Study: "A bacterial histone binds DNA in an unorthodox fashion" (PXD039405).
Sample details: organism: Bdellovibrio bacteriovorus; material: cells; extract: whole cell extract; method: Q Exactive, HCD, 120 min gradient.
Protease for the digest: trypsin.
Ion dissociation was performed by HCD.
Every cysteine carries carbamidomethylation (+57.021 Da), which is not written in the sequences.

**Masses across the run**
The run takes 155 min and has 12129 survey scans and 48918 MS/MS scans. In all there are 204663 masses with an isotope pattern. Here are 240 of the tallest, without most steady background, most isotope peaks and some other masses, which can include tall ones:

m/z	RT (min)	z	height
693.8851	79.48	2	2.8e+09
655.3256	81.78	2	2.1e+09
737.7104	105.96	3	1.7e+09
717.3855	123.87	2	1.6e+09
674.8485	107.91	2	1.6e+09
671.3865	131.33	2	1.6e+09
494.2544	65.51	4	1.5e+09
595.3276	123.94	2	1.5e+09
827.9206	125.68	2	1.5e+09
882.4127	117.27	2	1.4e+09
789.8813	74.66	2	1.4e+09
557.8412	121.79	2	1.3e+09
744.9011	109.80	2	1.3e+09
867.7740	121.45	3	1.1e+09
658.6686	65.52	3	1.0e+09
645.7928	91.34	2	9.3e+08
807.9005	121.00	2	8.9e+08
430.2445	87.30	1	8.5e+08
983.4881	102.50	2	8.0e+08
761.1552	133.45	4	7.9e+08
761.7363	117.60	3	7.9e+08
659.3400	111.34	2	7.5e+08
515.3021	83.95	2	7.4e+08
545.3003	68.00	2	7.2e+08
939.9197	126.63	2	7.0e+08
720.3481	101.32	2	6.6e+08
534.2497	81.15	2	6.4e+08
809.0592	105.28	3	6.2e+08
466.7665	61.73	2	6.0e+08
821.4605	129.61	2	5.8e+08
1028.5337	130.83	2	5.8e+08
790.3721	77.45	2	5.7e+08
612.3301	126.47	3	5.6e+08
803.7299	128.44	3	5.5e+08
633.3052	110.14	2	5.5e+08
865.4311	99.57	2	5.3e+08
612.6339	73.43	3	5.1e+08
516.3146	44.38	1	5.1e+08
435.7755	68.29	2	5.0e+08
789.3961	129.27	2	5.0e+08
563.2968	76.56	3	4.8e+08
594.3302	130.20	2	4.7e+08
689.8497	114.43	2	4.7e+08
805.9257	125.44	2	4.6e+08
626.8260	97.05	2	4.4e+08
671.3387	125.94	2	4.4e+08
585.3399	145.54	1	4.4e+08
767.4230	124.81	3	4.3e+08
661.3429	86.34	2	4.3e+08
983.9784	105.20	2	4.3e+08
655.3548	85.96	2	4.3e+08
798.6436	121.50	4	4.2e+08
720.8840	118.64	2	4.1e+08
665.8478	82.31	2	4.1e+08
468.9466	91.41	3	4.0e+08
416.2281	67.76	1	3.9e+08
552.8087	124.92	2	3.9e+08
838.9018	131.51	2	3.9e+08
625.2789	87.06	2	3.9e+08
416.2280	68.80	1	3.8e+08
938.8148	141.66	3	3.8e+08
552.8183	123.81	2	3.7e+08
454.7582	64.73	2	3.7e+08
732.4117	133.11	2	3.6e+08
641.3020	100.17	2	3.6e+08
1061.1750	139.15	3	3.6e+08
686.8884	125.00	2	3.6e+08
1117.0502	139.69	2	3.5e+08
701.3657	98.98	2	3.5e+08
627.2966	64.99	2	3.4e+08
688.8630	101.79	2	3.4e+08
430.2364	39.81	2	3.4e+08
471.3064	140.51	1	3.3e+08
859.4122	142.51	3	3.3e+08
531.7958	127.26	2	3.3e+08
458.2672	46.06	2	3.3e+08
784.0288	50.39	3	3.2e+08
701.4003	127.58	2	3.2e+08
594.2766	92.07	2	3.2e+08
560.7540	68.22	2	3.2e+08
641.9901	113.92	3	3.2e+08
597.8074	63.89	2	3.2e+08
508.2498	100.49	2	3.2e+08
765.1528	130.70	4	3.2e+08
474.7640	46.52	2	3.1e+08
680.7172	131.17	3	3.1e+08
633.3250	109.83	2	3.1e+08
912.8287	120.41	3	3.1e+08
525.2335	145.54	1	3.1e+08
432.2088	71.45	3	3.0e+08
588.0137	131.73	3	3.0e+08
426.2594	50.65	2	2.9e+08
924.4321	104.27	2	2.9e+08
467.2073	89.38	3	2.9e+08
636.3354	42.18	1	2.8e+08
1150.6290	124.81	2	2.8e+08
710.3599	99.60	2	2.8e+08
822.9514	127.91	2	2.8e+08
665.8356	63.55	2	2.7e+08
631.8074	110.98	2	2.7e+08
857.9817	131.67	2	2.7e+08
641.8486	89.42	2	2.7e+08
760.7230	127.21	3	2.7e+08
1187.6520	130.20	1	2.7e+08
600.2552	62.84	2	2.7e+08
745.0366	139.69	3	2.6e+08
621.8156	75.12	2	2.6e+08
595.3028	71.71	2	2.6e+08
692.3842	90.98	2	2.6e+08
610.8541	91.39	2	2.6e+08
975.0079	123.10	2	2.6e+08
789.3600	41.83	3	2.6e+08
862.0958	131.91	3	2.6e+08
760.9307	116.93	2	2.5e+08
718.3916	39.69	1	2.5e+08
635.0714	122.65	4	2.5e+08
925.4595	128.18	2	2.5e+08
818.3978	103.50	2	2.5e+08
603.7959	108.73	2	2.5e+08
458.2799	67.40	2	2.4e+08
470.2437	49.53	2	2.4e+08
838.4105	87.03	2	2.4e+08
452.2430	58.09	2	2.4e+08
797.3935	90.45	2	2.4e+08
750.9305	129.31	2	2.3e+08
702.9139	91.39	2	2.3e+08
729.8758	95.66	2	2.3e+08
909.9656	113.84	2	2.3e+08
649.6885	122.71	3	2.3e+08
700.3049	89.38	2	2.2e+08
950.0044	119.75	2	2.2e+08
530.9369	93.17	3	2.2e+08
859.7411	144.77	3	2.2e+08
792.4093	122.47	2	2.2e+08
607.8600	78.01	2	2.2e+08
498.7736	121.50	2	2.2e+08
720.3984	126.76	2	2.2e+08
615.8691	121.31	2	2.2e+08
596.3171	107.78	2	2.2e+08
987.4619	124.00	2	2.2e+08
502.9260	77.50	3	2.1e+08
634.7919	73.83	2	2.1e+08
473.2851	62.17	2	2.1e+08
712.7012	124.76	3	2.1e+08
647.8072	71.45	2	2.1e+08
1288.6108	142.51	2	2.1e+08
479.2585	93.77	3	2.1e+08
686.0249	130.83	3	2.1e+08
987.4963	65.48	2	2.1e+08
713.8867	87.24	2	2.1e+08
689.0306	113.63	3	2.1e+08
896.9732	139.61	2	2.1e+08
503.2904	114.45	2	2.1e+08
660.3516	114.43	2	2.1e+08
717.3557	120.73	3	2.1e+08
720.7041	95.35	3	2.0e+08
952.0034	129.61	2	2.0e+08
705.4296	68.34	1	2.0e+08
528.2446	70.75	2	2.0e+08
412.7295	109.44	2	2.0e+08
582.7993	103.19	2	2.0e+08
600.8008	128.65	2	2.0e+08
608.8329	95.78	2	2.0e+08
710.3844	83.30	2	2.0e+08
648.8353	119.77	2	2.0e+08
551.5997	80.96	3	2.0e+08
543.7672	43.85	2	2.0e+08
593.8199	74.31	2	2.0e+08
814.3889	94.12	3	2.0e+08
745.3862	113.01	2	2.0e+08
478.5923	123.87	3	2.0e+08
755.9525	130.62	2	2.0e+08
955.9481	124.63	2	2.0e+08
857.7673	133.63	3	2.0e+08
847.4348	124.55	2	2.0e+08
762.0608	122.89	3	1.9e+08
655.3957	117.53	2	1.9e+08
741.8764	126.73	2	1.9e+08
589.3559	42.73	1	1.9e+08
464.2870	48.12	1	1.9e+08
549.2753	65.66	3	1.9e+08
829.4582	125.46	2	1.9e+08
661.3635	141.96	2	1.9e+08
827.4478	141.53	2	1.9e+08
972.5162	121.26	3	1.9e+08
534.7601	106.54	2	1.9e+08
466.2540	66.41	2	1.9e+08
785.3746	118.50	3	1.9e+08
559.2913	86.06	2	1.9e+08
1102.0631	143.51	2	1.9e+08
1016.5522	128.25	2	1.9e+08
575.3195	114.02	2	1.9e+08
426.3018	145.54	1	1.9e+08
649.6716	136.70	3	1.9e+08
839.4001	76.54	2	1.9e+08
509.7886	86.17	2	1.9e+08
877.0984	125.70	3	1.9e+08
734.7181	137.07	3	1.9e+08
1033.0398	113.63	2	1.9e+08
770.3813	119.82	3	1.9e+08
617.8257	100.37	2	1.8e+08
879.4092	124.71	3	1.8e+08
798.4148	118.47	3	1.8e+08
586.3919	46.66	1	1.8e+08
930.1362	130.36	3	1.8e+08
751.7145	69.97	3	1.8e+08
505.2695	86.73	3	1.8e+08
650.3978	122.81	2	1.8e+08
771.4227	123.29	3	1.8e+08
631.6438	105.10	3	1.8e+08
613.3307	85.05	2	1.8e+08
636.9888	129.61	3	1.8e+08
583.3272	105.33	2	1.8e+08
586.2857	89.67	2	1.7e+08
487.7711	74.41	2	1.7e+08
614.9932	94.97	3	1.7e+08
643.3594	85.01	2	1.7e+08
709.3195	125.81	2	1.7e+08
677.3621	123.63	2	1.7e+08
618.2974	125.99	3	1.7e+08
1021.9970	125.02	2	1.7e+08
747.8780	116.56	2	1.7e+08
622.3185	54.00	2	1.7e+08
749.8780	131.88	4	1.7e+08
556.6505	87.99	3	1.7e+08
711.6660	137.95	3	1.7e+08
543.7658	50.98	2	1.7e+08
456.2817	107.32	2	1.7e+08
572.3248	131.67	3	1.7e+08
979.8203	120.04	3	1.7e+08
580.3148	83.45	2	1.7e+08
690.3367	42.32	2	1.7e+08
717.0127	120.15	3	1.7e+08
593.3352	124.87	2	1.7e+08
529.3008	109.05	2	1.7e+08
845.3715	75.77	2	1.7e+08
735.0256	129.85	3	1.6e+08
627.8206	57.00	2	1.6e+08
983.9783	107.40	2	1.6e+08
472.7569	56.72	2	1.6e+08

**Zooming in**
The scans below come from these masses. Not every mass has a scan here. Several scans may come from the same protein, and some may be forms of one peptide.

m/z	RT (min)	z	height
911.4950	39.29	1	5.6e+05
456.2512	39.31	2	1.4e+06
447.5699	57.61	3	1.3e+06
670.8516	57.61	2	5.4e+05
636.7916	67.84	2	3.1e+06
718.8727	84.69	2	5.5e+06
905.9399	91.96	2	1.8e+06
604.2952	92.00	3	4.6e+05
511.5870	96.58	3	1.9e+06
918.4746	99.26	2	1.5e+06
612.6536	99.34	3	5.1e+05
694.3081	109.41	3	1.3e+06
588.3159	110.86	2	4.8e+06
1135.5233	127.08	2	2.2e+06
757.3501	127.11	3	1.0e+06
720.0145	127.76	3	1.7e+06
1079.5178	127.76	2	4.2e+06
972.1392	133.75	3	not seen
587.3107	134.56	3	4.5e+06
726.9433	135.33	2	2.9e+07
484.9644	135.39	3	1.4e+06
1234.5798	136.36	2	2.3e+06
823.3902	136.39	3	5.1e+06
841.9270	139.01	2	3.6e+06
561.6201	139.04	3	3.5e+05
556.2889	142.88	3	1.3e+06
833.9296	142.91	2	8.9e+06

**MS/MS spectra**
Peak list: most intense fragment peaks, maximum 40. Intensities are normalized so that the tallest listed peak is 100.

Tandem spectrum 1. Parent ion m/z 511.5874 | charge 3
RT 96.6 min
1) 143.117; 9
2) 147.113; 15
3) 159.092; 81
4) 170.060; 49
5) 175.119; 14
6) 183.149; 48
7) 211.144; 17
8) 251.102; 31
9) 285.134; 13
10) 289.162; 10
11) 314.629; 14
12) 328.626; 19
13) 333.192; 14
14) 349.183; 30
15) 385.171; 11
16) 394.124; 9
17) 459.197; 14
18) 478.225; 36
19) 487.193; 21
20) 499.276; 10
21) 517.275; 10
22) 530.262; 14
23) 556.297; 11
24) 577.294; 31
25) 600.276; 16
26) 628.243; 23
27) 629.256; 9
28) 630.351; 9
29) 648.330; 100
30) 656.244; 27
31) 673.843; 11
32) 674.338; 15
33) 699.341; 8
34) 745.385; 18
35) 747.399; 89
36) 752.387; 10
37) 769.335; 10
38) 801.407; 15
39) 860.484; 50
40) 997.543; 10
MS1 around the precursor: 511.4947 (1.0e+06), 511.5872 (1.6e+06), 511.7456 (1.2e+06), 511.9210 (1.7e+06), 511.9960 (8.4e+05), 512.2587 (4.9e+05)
Matches:
1. WSDFHLVAVESSR - 99%
From: Uncharacterized protein (Bd2295, Q6MKT8)
Fragment assignments:
mz,ion
175.12,y1+ +R
349.18,y3+ +SS
478.23,y4+ +E
577.29,y5+ +V
648.33,y6+ +A
747.40,y7+ +V
860.48,y8+ +L
997.54,y9+ +H
499.28,y9++
673.84,y12++ +SDF
285.13,FH internal
487.19,SDFH internal
159.09,immonium W

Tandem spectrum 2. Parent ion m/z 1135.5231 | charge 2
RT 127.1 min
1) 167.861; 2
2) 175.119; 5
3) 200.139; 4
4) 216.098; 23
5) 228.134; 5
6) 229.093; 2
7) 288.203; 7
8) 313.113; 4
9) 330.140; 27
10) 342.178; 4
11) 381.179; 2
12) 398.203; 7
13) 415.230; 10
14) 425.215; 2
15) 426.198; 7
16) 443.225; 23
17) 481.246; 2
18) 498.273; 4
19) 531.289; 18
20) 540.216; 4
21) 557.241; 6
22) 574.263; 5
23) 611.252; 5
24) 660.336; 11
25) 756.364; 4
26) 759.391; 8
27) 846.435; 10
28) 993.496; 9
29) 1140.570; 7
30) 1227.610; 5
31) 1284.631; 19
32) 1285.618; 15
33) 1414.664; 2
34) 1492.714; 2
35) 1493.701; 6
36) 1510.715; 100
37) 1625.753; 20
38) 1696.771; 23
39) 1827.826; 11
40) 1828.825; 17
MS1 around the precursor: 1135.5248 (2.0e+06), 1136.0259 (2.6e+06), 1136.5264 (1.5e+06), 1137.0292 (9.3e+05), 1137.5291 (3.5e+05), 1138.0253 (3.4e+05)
Matches:
1. TNNLMADPEGSFFSVEGGEIR - 99%
From: Ferrichrome outer membrane transporter/phage receptor (fhuA, P06971, Escherichia coli)
Fragment assignments:
mz,ion
175.12,y1+ +R
288.20,y2+ +I
531.29,y5+ +GGE
660.34,y6+ +E
759.39,y7+ +V
846.44,y8+ +S
993.50,y9+ +F
1140.57,y10+ +F
1227.61,y11+ +S
1284.63,y12+ +G
1510.72,y14+ +PE
1625.75,y15+ +D
1696.77,y16+ +A
1827.83,y17+ +M
216.10,b2+ +TN
330.14,b3+ +N
443.23,b4+ +L
574.26,b5+ +M
1492.71,y14-H2O+
1493.70,y14-NH3+
313.11,b3-NH3+
425.22,b4-H2O+
426.20,b4-NH3+
557.24,b5-NH3+
415.23,a4+
200.14,NL-CO internal
228.13,NL internal
229.09,NN internal
342.18,NNL internal
481.25,FFSV internal
1828.83,y17+ isotope

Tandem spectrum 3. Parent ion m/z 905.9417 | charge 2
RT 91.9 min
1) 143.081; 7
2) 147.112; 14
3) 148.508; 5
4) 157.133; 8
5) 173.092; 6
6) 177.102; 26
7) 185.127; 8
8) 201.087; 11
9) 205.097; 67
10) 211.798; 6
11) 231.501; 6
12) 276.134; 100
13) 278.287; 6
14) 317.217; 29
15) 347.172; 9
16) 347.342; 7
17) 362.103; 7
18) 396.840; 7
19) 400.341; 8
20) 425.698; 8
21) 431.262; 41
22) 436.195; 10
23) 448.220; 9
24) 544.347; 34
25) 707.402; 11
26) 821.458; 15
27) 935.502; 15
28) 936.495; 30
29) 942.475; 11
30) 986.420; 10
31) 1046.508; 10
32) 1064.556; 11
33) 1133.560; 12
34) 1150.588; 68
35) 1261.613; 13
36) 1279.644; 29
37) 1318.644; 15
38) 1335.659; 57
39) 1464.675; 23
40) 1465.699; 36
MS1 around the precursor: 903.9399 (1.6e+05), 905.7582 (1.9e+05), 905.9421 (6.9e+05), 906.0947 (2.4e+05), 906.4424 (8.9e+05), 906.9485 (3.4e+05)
Matches:
1. GFAAEGQSQNNYLNGLK - 99%
From: Ferrichrome outer membrane transporter/phage receptor (fhuA, P06971, Escherichia coli)
Fragment assignments:
mz,ion
147.11,y1+ +K
317.22,y3+ +GL
431.26,y4+ +N
544.35,y5+ +L
707.40,y6+ +Y
821.46,y7+ +N
935.50,y8+ +N
1150.59,y10+ +SQ
1335.66,y12+ +GQ
205.10,b2+ +GF
276.13,b3+ +A
347.17,b4+ +A
1046.51,y9-NH3+
1133.56,y10-NH3+
1261.61,y11-NH3+
1318.64,y12-NH3+
177.10,a2+
143.08,AA internal
173.09,AE-CO internal
201.09,AE internal
448.22,YLNG internal

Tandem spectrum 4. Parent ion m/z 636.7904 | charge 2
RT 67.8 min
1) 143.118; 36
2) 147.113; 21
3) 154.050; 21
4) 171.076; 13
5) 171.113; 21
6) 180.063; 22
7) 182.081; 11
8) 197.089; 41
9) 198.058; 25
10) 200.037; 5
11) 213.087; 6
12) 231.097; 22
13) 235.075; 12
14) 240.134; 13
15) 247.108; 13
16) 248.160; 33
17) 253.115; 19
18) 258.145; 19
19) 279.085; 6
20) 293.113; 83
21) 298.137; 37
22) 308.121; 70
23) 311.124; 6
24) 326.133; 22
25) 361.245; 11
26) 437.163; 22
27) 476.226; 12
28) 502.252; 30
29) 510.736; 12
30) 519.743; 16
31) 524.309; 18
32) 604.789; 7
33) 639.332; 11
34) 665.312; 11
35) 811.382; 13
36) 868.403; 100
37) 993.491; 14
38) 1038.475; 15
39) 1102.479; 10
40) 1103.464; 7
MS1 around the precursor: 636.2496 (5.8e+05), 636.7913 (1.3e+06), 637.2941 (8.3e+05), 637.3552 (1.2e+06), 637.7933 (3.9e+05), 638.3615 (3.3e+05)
Matches:
1. GLSM[Oxidation]GGDDYLTK - 99%
From: Two component response regulator (ragA, Q6MHZ0)
Fragment assignments:
mz,ion
147.11,y1+ +K
248.16,y2+ +T
361.25,y3+ +L
524.31,y4+ +Y
639.33,y5+ +D
811.38,y7+ +GD
868.40,y8+ +G
1102.48,y10+ +SM[Oxidation]
171.11,b2+ +GL
258.15,b3+ +S
1038.48,y10-CH4SO+
240.13,b3-H2O+
143.12,a2+
604.79,precursor-CH4SO++

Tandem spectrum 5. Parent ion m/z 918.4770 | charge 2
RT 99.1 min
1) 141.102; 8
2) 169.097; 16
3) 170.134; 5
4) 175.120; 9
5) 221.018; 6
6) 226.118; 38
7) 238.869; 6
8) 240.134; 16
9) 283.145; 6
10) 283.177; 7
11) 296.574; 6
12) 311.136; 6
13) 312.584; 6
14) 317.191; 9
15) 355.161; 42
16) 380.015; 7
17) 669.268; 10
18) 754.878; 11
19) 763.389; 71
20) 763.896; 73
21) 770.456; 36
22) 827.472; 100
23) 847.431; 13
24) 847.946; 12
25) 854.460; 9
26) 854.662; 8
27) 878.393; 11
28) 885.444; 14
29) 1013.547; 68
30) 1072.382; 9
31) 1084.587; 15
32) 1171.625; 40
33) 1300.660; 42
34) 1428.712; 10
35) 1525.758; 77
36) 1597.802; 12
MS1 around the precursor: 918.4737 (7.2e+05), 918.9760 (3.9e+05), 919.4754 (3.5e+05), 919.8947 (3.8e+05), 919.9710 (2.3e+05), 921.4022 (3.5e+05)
Matches:
1. AAPAPQESAWGPAATIAAR - 99%
From: Ferrichrome outer membrane transporter/phage receptor (fhuA, P06971, Escherichia coli)
Fragment assignments:
mz,ion
175.12,y1+ +R
317.19,y3+ +AA
770.46,y8+
827.47,y9+ +G
1013.55,y10+ +W
1084.59,y11+ +A
1171.63,y12+ +S
1300.66,y13+ +E
1428.71,y14+ +Q
1525.76,y15+ +P
763.39,y15++
847.43,y17++ +PA
240.13,b3+ +AAP
754.88,y15-NH3++
141.10,AP-CO internal
169.10,AP internal
226.12,PQ internal
355.16,PQE internal
763.90,y15++ isotope

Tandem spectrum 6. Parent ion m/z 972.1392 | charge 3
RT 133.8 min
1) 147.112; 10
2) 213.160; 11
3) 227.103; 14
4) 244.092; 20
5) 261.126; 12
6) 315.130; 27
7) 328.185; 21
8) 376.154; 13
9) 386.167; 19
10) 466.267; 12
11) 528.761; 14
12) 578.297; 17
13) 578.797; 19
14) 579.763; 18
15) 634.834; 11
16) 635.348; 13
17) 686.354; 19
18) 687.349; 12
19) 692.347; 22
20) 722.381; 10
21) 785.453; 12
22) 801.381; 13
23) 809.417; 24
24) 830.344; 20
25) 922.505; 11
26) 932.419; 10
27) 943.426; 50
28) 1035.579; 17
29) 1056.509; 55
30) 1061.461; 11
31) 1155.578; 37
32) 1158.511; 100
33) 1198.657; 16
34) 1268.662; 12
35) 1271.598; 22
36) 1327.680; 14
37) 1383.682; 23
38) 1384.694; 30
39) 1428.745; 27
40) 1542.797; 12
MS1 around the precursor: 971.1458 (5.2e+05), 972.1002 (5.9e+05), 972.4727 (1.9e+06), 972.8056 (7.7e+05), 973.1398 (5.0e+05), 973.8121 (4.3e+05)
Matches:
1. AQTNHYDIIVLDLM[Oxidation]LPEMDGYTFAK - 99%
From: Two component response regulator (ragA, Q6MHZ0)
Fragment assignments:
mz,ion
147.11,y1+ +K
466.27,y4+ +TFA
686.35,y6+ +GY
801.38,y7+ +D
932.42,y8+ +M
1061.46,y9+ +E
1158.51,y10+ +P
579.76,y10++
1271.60,y11+ +L
830.34,b7+
943.43,b8+ +I
1056.51,b9+ +I
528.76,b9++
1155.58,b10+ +V
578.30,b10++
1268.66,b11+ +L
634.83,b11++
1383.68,b12+ +D
692.35,b12++
213.16,IV internal
227.10,PE internal
261.13,LM[Oxidation] internal
328.19,VLD internal
376.15,DLM[Oxidation] internal
578.80,b10++ isotope
1384.69,b12+ isotope

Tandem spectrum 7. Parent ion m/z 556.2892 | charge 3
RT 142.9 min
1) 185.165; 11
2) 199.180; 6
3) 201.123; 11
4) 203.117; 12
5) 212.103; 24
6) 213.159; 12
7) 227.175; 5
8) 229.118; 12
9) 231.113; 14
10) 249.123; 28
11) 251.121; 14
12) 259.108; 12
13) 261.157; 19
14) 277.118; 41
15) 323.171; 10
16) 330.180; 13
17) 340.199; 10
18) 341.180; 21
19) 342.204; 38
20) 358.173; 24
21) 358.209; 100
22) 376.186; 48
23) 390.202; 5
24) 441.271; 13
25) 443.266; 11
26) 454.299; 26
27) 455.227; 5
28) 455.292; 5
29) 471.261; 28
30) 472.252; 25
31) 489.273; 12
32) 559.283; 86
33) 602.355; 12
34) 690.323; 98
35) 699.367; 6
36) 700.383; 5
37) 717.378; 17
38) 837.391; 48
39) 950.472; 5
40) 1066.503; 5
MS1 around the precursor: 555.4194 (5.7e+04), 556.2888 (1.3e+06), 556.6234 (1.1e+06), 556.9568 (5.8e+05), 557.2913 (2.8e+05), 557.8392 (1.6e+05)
Matches:
1. EFVLLDLFMSNPNK - 99%
From: Two component response regulator (ragA, Q6MHZ0)
Fragment assignments:
mz,ion
261.16,y2+ +NK
358.21,y3+ +P
472.25,y4+ +N
559.28,y5+ +S
690.32,y6+ +M
837.39,y7+ +F
950.47,y8+ +L
277.12,b2+ +EF
376.19,b3+ +V
489.27,b4+ +L
602.36,b5+ +L
717.38,b6+ +D
340.20,y3-H2O+
341.18,y3-NH3+
455.23,y4-NH3+
259.11,b2-H2O+
358.17,b3-H2O+
471.26,b4-H2O+
699.37,b6-H2O+
249.12,a2+
185.17,VL-CO internal
199.18,LL-CO internal
201.12,LD-CO internal
212.10,NP internal
213.16,VL internal
227.18,LL internal
229.12,LD internal
342.20,LLD internal
441.27,VLLD internal

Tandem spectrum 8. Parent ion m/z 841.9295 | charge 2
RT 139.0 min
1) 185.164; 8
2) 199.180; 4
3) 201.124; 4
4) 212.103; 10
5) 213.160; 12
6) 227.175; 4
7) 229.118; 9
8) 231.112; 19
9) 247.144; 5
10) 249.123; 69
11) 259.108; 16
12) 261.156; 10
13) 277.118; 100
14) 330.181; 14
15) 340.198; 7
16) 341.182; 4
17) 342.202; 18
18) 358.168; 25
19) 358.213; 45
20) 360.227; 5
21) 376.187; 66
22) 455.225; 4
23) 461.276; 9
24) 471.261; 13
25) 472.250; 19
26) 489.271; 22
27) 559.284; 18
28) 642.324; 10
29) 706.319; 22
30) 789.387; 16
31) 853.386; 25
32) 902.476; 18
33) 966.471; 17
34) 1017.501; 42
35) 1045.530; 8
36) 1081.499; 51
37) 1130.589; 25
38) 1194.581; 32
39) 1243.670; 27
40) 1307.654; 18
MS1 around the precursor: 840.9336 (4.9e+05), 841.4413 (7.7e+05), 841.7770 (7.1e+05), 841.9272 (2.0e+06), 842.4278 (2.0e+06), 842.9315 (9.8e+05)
Relative to scan 7, this peptide measures about 16.00 Da heavier. Recurring here: that scan's b2+, b3+, b4+, y2+, y3+, y4+ and y5+. Shifted by that mass: that scan's y6+ to 706.32, y7+ to 853.39, y8+ to 966.47.
Matches:
1. EFVLLDLFM[Oxidation]SNPNK - 99%
From: Two component response regulator (ragA, Q6MHZ0)
Fragment assignments:
mz,ion
261.16,y2+ +NK
358.21,y3+ +P
472.25,y4+ +N
559.28,y5+ +S
706.32,y6+ +M[Oxidation]
853.39,y7+ +F
966.47,y8+ +L
1081.50,y9+ +D
1194.58,y10+ +L
277.12,b2+ +EF
376.19,b3+ +V
489.27,b4+ +L
340.20,y3-H2O+
341.18,y3-NH3+
455.23,y4-NH3+
642.32,y6-CH4SO+
789.39,y7-CH4SO+
902.48,y8-CH4SO+
1017.50,y9-CH4SO+
1130.59,y10-CH4SO+
1243.67,y11-CH4SO+
259.11,b2-H2O+
471.26,b4-H2O+
249.12,a2+
461.28,a4+
185.16,VL-CO internal
199.18,LL-CO internal
201.12,LD-CO internal
212.10,NP internal
213.16,VL internal
227.18,LL internal
229.12,LD internal
247.14,FV internal
342.20,LLD internal
360.23,FVL internal

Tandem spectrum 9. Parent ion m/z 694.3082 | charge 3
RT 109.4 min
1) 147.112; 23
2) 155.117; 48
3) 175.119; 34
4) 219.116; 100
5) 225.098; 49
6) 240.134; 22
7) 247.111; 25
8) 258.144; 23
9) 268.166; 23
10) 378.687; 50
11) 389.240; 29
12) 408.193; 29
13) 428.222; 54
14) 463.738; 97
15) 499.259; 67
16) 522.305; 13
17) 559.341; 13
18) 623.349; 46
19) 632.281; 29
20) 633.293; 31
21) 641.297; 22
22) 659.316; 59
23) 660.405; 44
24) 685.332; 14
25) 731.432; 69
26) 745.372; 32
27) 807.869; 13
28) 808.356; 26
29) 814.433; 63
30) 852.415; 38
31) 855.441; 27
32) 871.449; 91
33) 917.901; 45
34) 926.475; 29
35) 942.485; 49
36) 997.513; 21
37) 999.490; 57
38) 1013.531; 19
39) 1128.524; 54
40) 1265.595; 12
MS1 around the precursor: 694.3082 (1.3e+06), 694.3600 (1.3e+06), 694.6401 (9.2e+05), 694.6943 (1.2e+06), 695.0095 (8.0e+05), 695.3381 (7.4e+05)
Matches:
1. M[Oxidation]VGYSFDHEFNDTFTVR - 99%
From: Ferrichrome outer membrane transporter/phage receptor (fhuA, P06971, Escherichia coli)
Fragment assignments:
mz,ion
175.12,y1+ +R
522.31,y4+ +FTV
623.35,y5+ +T
852.42,y7+ +ND
999.49,y8+ +F
1128.52,y9+ +E
1265.60,y10+ +H
633.29,y10++
807.87,y13++ +SFD
917.90,y15++ +GY
247.11,b2+ +M[Oxidation]V
240.13,b3-CH4SO+
219.12,a2+
Probable second peptide in the scan: SHPFYISGSDNFATAVIEK/3 at m/z 695.01, with y1+ 147.11, b2+ 225.10, y3+ 389.24, y5+ 559.34, b5+ 632.28, y7+ 731.43, b6+ 745.37

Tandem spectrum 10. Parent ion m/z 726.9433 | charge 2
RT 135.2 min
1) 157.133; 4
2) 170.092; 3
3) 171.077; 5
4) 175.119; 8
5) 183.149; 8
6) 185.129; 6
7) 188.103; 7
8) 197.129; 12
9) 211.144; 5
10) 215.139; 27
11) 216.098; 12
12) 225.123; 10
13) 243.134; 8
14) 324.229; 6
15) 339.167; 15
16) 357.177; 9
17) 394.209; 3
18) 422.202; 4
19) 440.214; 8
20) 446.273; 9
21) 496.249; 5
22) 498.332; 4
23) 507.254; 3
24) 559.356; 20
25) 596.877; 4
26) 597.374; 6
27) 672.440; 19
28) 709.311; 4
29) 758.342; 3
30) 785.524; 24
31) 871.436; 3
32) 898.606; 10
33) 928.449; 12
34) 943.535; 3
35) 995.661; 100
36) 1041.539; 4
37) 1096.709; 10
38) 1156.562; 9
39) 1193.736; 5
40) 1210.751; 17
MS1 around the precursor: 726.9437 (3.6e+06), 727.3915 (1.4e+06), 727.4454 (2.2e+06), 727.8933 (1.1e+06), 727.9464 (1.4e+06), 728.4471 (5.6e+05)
Matches:
1. EINTPILILSALR - 99%
From: Two component response regulator (ragA, Q6MHZ0)
Fragment assignments:
mz,ion
175.12,y1+ +R
446.27,y4+ +SAL
559.36,y5+ +L
672.44,y6+ +I
785.52,y7+ +L
898.61,y8+ +I
995.66,y9+ +P
498.33,y9++
1096.71,y10+ +T
1210.75,y11+ +N
243.13,b2+ +EI
357.18,b3+ +N
596.88,y11-H2O++
225.12,b2-H2O+
339.17,b3-H2O+
440.21,b4-H2O+
215.14,a2+
157.13,AL-CO internal
183.15,PI-CO internal
185.13,AL internal
188.10,NT-CO internal
211.14,PI internal
216.10,NT internal
324.23,PIL internal

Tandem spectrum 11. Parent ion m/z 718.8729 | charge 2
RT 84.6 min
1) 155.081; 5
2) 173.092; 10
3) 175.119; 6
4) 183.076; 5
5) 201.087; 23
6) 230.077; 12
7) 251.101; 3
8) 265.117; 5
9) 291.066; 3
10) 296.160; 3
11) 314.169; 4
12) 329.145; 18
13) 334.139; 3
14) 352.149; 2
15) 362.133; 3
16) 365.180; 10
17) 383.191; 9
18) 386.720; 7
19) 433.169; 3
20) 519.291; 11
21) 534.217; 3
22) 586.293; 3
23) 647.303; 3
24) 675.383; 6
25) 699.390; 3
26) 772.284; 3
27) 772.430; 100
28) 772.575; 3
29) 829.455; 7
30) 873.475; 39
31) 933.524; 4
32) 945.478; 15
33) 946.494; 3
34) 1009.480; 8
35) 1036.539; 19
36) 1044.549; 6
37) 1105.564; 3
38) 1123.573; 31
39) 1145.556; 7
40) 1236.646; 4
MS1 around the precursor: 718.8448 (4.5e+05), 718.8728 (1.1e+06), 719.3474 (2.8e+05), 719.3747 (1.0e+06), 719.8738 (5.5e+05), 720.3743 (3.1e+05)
Matches:
1. EALSYTPGVSVGTR - 99%
From: Ferrichrome outer membrane transporter/phage receptor (fhuA, P06971, Escherichia coli)
Fragment assignments:
mz,ion
175.12,y1+ +R
519.29,y5+
675.38,y7+ +GV
772.43,y8+ +P
386.72,y8++
873.48,y9+ +T
1036.54,y10+ +Y
1123.57,y11+ +S
1236.65,y12+ +L
201.09,b2+ +EA
314.17,b3+ +L
1105.56,y11-H2O+
183.08,b2-H2O+
296.16,b3-H2O+
383.19,b4-H2O+
647.30,b6-H2O+
173.09,a2+
155.08,PG internal
251.10,SY internal
265.12,YT internal
334.14,SYT-H2O internal
352.15,SYT internal

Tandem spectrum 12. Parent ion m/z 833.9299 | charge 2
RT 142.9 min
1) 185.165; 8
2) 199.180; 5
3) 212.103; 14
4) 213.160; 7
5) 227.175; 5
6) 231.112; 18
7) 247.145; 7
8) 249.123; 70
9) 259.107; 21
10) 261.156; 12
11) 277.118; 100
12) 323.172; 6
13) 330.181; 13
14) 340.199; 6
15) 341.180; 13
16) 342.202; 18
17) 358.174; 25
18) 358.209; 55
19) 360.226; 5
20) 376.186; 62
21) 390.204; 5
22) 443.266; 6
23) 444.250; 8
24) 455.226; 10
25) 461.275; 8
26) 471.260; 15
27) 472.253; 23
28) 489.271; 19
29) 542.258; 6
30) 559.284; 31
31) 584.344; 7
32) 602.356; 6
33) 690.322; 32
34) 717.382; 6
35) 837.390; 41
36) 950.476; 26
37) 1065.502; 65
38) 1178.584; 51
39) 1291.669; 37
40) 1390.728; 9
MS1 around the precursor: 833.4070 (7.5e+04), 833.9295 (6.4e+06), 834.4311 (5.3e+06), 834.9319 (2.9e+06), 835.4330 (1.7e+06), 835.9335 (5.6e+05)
Same neutral mass as scan 7, in a different charge state and at about the same time. The peaks in common include that scan's b6+, y2+, y3+, y4+, y5+, y6+, y7+ and y8+.
Matches:
1. EFVLLDLFMSNPNK - 99%
From: Two component response regulator (ragA, Q6MHZ0)
Fragment assignments:
mz,ion
261.16,y2+ +NK
358.21,y3+ +P
472.25,y4+ +N
559.28,y5+ +S
690.32,y6+ +M
837.39,y7+ +F
950.48,y8+ +L
1065.50,y9+ +D
1178.58,y10+ +L
1291.67,y11+ +L
1390.73,y12+ +V
277.12,b2+ +EF
376.19,b3+ +V
489.27,b4+ +L
602.36,b5+ +L
717.38,b6+ +D
340.20,y3-H2O+
341.18,y3-NH3+
455.23,y4-NH3+
542.26,y5-NH3+
259.11,b2-H2O+
358.17,b3-H2O+
471.26,b4-H2O+
584.34,b5-H2O+
249.12,a2+
461.28,a4+
185.17,VL-CO internal
199.18,LL-CO internal
212.10,NP internal
213.16,VL internal
227.18,LL internal
247.15,FV internal
342.20,LLD internal
360.23,FVL internal

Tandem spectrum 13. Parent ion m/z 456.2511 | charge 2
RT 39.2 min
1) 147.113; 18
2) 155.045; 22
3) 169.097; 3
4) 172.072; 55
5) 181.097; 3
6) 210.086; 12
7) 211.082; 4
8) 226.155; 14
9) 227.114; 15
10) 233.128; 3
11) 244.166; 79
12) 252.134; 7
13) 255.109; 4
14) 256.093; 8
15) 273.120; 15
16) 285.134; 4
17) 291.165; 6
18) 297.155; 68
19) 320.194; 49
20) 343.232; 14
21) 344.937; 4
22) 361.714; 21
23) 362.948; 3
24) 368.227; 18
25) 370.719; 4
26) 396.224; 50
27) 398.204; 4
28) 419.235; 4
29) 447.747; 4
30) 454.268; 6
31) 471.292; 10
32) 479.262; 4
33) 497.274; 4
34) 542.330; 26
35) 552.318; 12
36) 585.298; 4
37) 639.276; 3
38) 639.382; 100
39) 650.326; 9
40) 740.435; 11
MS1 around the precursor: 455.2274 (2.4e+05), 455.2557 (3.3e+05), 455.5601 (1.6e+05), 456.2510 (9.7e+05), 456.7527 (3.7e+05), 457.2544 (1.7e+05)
Matches:
1. GNTPAQVPK - 99%
From: Ferrichrome outer membrane transporter/phage receptor (fhuA, P06971, Escherichia coli)
Fragment assignments:
mz,ion
147.11,y1+ +K
244.17,y2+ +P
343.23,y3+ +V
471.29,y4+ +Q
542.33,y5+ +A
639.38,y6+ +P
320.19,y6++
740.44,y7+ +T
370.72,y7++
172.07,b2+ +GN
273.12,b3+ +T
226.16,y2-H2O+
454.27,y4-NH3+
361.71,y7-H2O++
155.05,b2-NH3+
255.11,b3-H2O+
256.09,b3-NH3+
650.33,b7-H2O+
169.10,PA internal
297.16,PAQ internal
396.22,PAQV internal
398.20,TPAQ internal

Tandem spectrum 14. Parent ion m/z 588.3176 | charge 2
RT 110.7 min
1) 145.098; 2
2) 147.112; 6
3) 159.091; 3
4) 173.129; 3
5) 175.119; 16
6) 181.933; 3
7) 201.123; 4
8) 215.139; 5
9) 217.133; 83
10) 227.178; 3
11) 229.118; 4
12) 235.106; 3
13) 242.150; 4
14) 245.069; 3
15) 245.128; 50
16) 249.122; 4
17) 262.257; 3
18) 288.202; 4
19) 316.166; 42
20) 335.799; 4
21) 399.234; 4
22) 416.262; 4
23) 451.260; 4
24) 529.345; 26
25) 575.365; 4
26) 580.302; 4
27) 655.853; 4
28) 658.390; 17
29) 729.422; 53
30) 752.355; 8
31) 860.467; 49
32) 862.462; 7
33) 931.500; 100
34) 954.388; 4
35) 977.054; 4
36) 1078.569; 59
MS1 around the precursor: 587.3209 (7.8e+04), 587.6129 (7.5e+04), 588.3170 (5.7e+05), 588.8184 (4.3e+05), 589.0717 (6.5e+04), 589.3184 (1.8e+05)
Matches:
1. PFAMAELQIR - 99%
From: Two component response regulator (ragA, Q6MHZ0)
Fragment assignments:
mz,ion
175.12,y1+ +R
288.20,y2+ +I
416.26,y3+ +Q
529.35,y4+ +L
658.39,y5+ +E
729.42,y6+ +A
860.47,y7+ +M
931.50,y8+ +A
1078.57,y9+ +F
245.13,b2+ +PF
316.17,b3+ +A
399.23,y3-NH3+
217.13,a2+
242.15,LQ internal

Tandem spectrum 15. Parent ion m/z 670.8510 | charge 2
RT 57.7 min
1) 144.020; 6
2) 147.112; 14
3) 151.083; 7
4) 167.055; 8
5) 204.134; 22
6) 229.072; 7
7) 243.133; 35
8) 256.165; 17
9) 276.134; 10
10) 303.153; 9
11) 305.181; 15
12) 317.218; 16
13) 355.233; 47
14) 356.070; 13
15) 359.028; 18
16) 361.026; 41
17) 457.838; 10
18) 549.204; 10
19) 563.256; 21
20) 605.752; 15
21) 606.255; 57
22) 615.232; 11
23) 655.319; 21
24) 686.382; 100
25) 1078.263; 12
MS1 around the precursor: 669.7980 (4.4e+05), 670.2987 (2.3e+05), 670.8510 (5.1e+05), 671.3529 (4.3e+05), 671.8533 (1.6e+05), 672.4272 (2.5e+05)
Matches:
1. LEFQHPGGAVTGK - 90%
From: PrpF family protein (Bd2841, Q6MJD8)
Fragment assignments:
mz,ion
147.11,y1+ +K
204.13,y2+ +G
305.18,y3+ +T
686.38,y8+
243.13,b2+ +LE
655.32,b5+ +FQH

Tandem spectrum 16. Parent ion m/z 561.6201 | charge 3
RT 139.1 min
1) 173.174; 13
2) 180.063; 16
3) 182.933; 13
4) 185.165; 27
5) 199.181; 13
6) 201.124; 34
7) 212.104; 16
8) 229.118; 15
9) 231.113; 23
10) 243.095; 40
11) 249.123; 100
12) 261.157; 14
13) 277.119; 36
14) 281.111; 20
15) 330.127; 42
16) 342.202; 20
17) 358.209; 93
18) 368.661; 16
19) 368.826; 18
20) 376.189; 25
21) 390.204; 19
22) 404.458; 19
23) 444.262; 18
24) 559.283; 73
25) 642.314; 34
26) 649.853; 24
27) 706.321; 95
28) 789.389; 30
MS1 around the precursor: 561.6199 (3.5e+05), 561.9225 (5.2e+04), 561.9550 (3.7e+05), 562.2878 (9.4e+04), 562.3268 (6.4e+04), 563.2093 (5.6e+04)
Same neutral mass as scan 8, in a different charge state and at about the same time. The peaks in common include scan 8's b2+, b3+, y2+, y3+, y5+ and y6+.
Matches:
1. EFVLLDLFM[Oxidation]SNPNK - 90%
From: Two component response regulator (ragA, Q6MHZ0)
Fragment assignments:
mz,ion
261.16,y2+ +NK
358.21,y3+ +P
559.28,y5+ +SN
706.32,y6+ +M[Oxidation]
277.12,b2+ +EF
376.19,b3+ +V
789.39,y7-CH4SO+
249.12,a2+
201.12,LD-CO internal
212.10,NP internal
229.12,LD internal
342.20,LLD internal

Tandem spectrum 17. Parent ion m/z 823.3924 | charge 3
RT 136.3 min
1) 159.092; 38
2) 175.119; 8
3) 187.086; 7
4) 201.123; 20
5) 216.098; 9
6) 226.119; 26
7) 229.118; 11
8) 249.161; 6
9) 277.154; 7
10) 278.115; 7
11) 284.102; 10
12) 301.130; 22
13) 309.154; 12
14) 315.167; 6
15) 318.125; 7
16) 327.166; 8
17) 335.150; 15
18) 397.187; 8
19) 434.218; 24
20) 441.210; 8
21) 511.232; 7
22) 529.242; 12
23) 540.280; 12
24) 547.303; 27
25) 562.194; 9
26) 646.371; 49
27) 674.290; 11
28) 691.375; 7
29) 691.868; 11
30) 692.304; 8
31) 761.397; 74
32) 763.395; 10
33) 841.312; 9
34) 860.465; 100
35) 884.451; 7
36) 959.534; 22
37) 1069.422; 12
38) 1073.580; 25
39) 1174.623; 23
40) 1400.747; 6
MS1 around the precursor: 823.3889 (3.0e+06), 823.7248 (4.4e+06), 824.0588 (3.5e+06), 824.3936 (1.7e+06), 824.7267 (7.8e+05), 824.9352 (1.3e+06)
Matches:
1. EVWNYDFDPQTNVVDVLVCR - 99%
From: Two component response regulator (ragA, Q6MHZ0)
Fragment assignments:
mz,ion
175.12,y1+ +R
335.15,y2+ +C
434.22,y3+ +V
547.30,y4+ +L
646.37,y5+ +V
761.40,y6+ +D
860.47,y7+ +V
959.53,y8+ +V
1073.58,y9+ +N
1174.62,y10+ +T
229.12,b2+ +EV
529.24,b4+ +WN
692.30,b5+ +Y
1069.42,b8+ +DFD
318.13,y2-NH3+
397.19,b3-H2O+
511.23,b4-H2O+
674.29,b5-H2O+
201.12,a2+
216.10,TN internal
226.12,PQ internal
278.12,NY internal
301.13,WN internal
309.15,PQT-H2O internal
315.17,TNV internal
327.17,PQT internal
441.21,PQTN internal
540.28,PQTNV internal
159.09,immonium W

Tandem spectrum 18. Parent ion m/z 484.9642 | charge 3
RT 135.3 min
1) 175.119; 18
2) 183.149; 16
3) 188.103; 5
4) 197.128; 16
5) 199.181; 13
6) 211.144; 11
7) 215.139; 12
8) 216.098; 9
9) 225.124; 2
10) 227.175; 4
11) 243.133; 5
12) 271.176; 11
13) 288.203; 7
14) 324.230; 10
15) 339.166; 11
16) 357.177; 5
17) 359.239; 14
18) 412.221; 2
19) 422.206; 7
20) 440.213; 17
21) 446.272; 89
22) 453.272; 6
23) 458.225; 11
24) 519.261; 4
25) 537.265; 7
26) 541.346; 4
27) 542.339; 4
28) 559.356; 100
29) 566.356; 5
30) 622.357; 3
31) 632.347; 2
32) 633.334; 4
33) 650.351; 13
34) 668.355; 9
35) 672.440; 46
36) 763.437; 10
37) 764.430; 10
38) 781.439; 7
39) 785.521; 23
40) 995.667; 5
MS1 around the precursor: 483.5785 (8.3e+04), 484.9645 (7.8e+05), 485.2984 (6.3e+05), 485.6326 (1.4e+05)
Same neutral mass as scan 10, at another charge and at about the same time. Recurring here: scan 10's b2+, b3+, y1+, y4+, y5+, y6+, y7+ and y9+.
Matches:
1. EINTPILILSALR - 98%
From: Two component response regulator (ragA, Q6MHZ0)
Fragment assignments:
mz,ion
175.12,y1+ +R
288.20,y2+ +L
359.24,y3+ +A
446.27,y4+ +S
559.36,y5+ +L
672.44,y6+ +I
785.52,y7+ +L
995.67,y9+ +PI
243.13,b2+ +EI
357.18,b3+ +N
458.23,b4+ +T
668.36,b6+ +PI
781.44,b7+ +L
271.18,y2-NH3+
541.35,y5-H2O+
225.12,b2-H2O+
339.17,b3-H2O+
440.21,b4-H2O+
537.27,b5-H2O+
650.35,b6-H2O+
763.44,b7-H2O+
215.14,a2+
183.15,PI-CO internal
188.10,NT-CO internal
199.18,IL-CO internal
211.14,PI internal
216.10,NT internal
227.18,IL internal
324.23,PIL internal

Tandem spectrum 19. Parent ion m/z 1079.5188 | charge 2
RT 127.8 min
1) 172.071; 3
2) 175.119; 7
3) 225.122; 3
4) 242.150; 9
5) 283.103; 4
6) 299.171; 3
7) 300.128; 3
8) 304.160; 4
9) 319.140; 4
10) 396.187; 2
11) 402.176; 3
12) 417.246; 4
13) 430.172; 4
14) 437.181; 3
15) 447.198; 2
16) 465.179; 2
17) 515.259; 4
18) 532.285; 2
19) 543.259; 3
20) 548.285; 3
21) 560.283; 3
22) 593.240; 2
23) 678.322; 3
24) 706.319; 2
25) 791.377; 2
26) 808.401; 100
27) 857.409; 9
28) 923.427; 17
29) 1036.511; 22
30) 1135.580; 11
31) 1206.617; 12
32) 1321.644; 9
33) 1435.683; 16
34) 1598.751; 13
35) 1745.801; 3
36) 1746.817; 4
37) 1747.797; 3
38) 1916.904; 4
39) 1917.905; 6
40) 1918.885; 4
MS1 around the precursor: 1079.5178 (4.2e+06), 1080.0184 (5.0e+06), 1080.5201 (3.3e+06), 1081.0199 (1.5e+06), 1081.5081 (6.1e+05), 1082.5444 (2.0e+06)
Matches:
1. LQGNFYNDAVIDPYMLER - 99%
From: Ferrichrome outer membrane transporter/phage receptor (fhuA, P06971, Escherichia coli)
Fragment assignments:
mz,ion
175.12,y1+ +R
304.16,y2+ +E
417.25,y3+ +L
548.29,y4+ +M
808.40,y6+ +PY
923.43,y7+ +D
1036.51,y8+ +I
1135.58,y9+ +V
1206.62,y10+ +A
1321.64,y11+ +D
1435.68,y12+ +N
1598.75,y13+ +Y
242.15,b2+ +LQ
299.17,b3+ +G
560.28,b5+ +NF
791.38,y6-NH3+
225.12,b2-NH3+
396.19,b4-NH3+
543.26,b5-NH3+
706.32,b6-NH3+
532.29,a5+
172.07,GN internal
300.13,QGN internal
319.14,GNF internal
447.20,QGNF internal

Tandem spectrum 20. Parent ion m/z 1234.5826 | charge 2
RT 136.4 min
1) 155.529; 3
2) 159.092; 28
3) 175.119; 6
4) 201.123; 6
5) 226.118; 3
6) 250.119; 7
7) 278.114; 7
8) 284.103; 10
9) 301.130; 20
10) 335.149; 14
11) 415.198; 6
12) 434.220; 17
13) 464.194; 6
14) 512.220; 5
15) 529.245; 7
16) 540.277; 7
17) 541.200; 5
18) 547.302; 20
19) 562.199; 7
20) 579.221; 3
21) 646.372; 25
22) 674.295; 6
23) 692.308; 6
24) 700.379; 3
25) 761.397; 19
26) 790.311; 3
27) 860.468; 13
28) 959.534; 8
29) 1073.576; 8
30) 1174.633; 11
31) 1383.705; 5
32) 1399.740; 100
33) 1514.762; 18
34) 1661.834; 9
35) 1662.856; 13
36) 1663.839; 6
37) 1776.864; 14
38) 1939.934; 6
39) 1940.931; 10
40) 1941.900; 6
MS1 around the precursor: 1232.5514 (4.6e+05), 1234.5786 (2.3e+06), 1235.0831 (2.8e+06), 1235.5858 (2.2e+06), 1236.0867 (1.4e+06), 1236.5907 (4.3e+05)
Same neutral mass as scan 17, at another charge and at about the same time. Shared peaks include scan 17's y3+, y4+, y5+, y6+, y7+, y8+, y9+ and y10+.
Matches:
1. EVWNYDFDPQTNVVDVLVCR - 99%
From: Two component response regulator (ragA, Q6MHZ0)
Fragment assignments:
mz,ion
175.12,y1+ +R
335.15,y2+ +C
434.22,y3+ +V
547.30,y4+ +L
646.37,y5+ +V
761.40,y6+ +D
860.47,y7+ +V
959.53,y8+ +V
1073.58,y9+ +N
1174.63,y10+ +T
1399.74,y12+ +PQ
700.38,y12++
1514.76,y13+ +D
1661.83,y14+ +F
1776.86,y15+ +D
1939.93,y16+ +Y
415.20,b3+ +EVW
529.25,b4+ +N
692.31,b5+ +Y
512.22,b4-NH3+
674.30,b5-H2O+
790.31,b6-NH3+
201.12,a2+
226.12,PQ internal
250.12,NY-CO internal
278.11,NY internal
301.13,WN internal
464.19,WNY internal
540.28,PQTNV internal
579.22,WNYD internal
159.09,immonium W
1940.93,y16+ isotope

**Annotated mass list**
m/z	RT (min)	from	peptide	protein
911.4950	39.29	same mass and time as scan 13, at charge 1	GNTPAQVPK	fhuA
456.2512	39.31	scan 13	GNTPAQVPK	fhuA
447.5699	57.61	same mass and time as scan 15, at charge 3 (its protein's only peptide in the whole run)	LEFQHPGGAVTGK	PrpF family protein (Q6MJD8) (rests on one peptide)
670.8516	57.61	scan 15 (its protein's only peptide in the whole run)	LEFQHPGGAVTGK	PrpF family protein (Q6MJD8) (rests on one peptide)
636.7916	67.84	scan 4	GLSM[Oxidation]GGDDYLTK	ragA
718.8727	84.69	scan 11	EALSYTPGVSVGTR	fhuA
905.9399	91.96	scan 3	GFAAEGQSQNNYLNGLK	fhuA
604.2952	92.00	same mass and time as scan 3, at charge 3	GFAAEGQSQNNYLNGLK	fhuA
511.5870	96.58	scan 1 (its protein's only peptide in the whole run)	WSDFHLVAVESSR	Uncharacterized protein (Q6MKT8) (rests on one peptide)
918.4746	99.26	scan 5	AAPAPQESAWGPAATIAAR	fhuA
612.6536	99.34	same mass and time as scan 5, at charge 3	AAPAPQESAWGPAATIAAR	fhuA
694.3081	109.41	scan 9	M[Oxidation]VGYSFDHEFNDTFTVR	fhuA
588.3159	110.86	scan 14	PFAMAELQIR	ragA
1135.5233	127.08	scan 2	TNNLMADPEGSFFSVEGGEIR	fhuA
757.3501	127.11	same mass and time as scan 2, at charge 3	TNNLMADPEGSFFSVEGGEIR	fhuA
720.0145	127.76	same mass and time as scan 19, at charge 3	LQGNFYNDAVIDPYMLER	fhuA
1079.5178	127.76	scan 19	LQGNFYNDAVIDPYMLER	fhuA
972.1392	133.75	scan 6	AQTNHYDIIVLDLM[Oxidation]LPEMDGYTFAK	ragA
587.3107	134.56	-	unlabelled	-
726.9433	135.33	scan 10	EINTPILILSALR	ragA
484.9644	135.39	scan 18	EINTPILILSALR	ragA
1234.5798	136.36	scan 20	EVWNYDFDPQTNVVDVLVCR	ragA
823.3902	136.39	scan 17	EVWNYDFDPQTNVVDVLVCR	ragA
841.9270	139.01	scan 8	EFVLLDLFM[Oxidation]SNPNK	ragA
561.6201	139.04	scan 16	EFVLLDLFM[Oxidation]SNPNK	ragA
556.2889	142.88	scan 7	EFVLLDLFMSNPNK	ragA
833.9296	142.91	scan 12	EFVLLDLFMSNPNK	ragA

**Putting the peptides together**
- Scans 2, 3, 5, 9, 11, 13 and 19: 7 peptides of Ferrichrome outer membrane transporter/phage receptor (fhuA, P06971, Escherichia coli). These scans cover residues 46-64, 101-114, 127-161, 314-330, 579-599 and 636-644 of its 747 residues.
- Scans 4, 6, 7, 8, 10, 12, 14, 16, 17, 18 and 20: 6 peptides of Two component response regulator (ragA, Q6MHZ0). These scans cover residues 40-64, 70-82, 90-111, 155-168 and 178-197 of its 224 residues.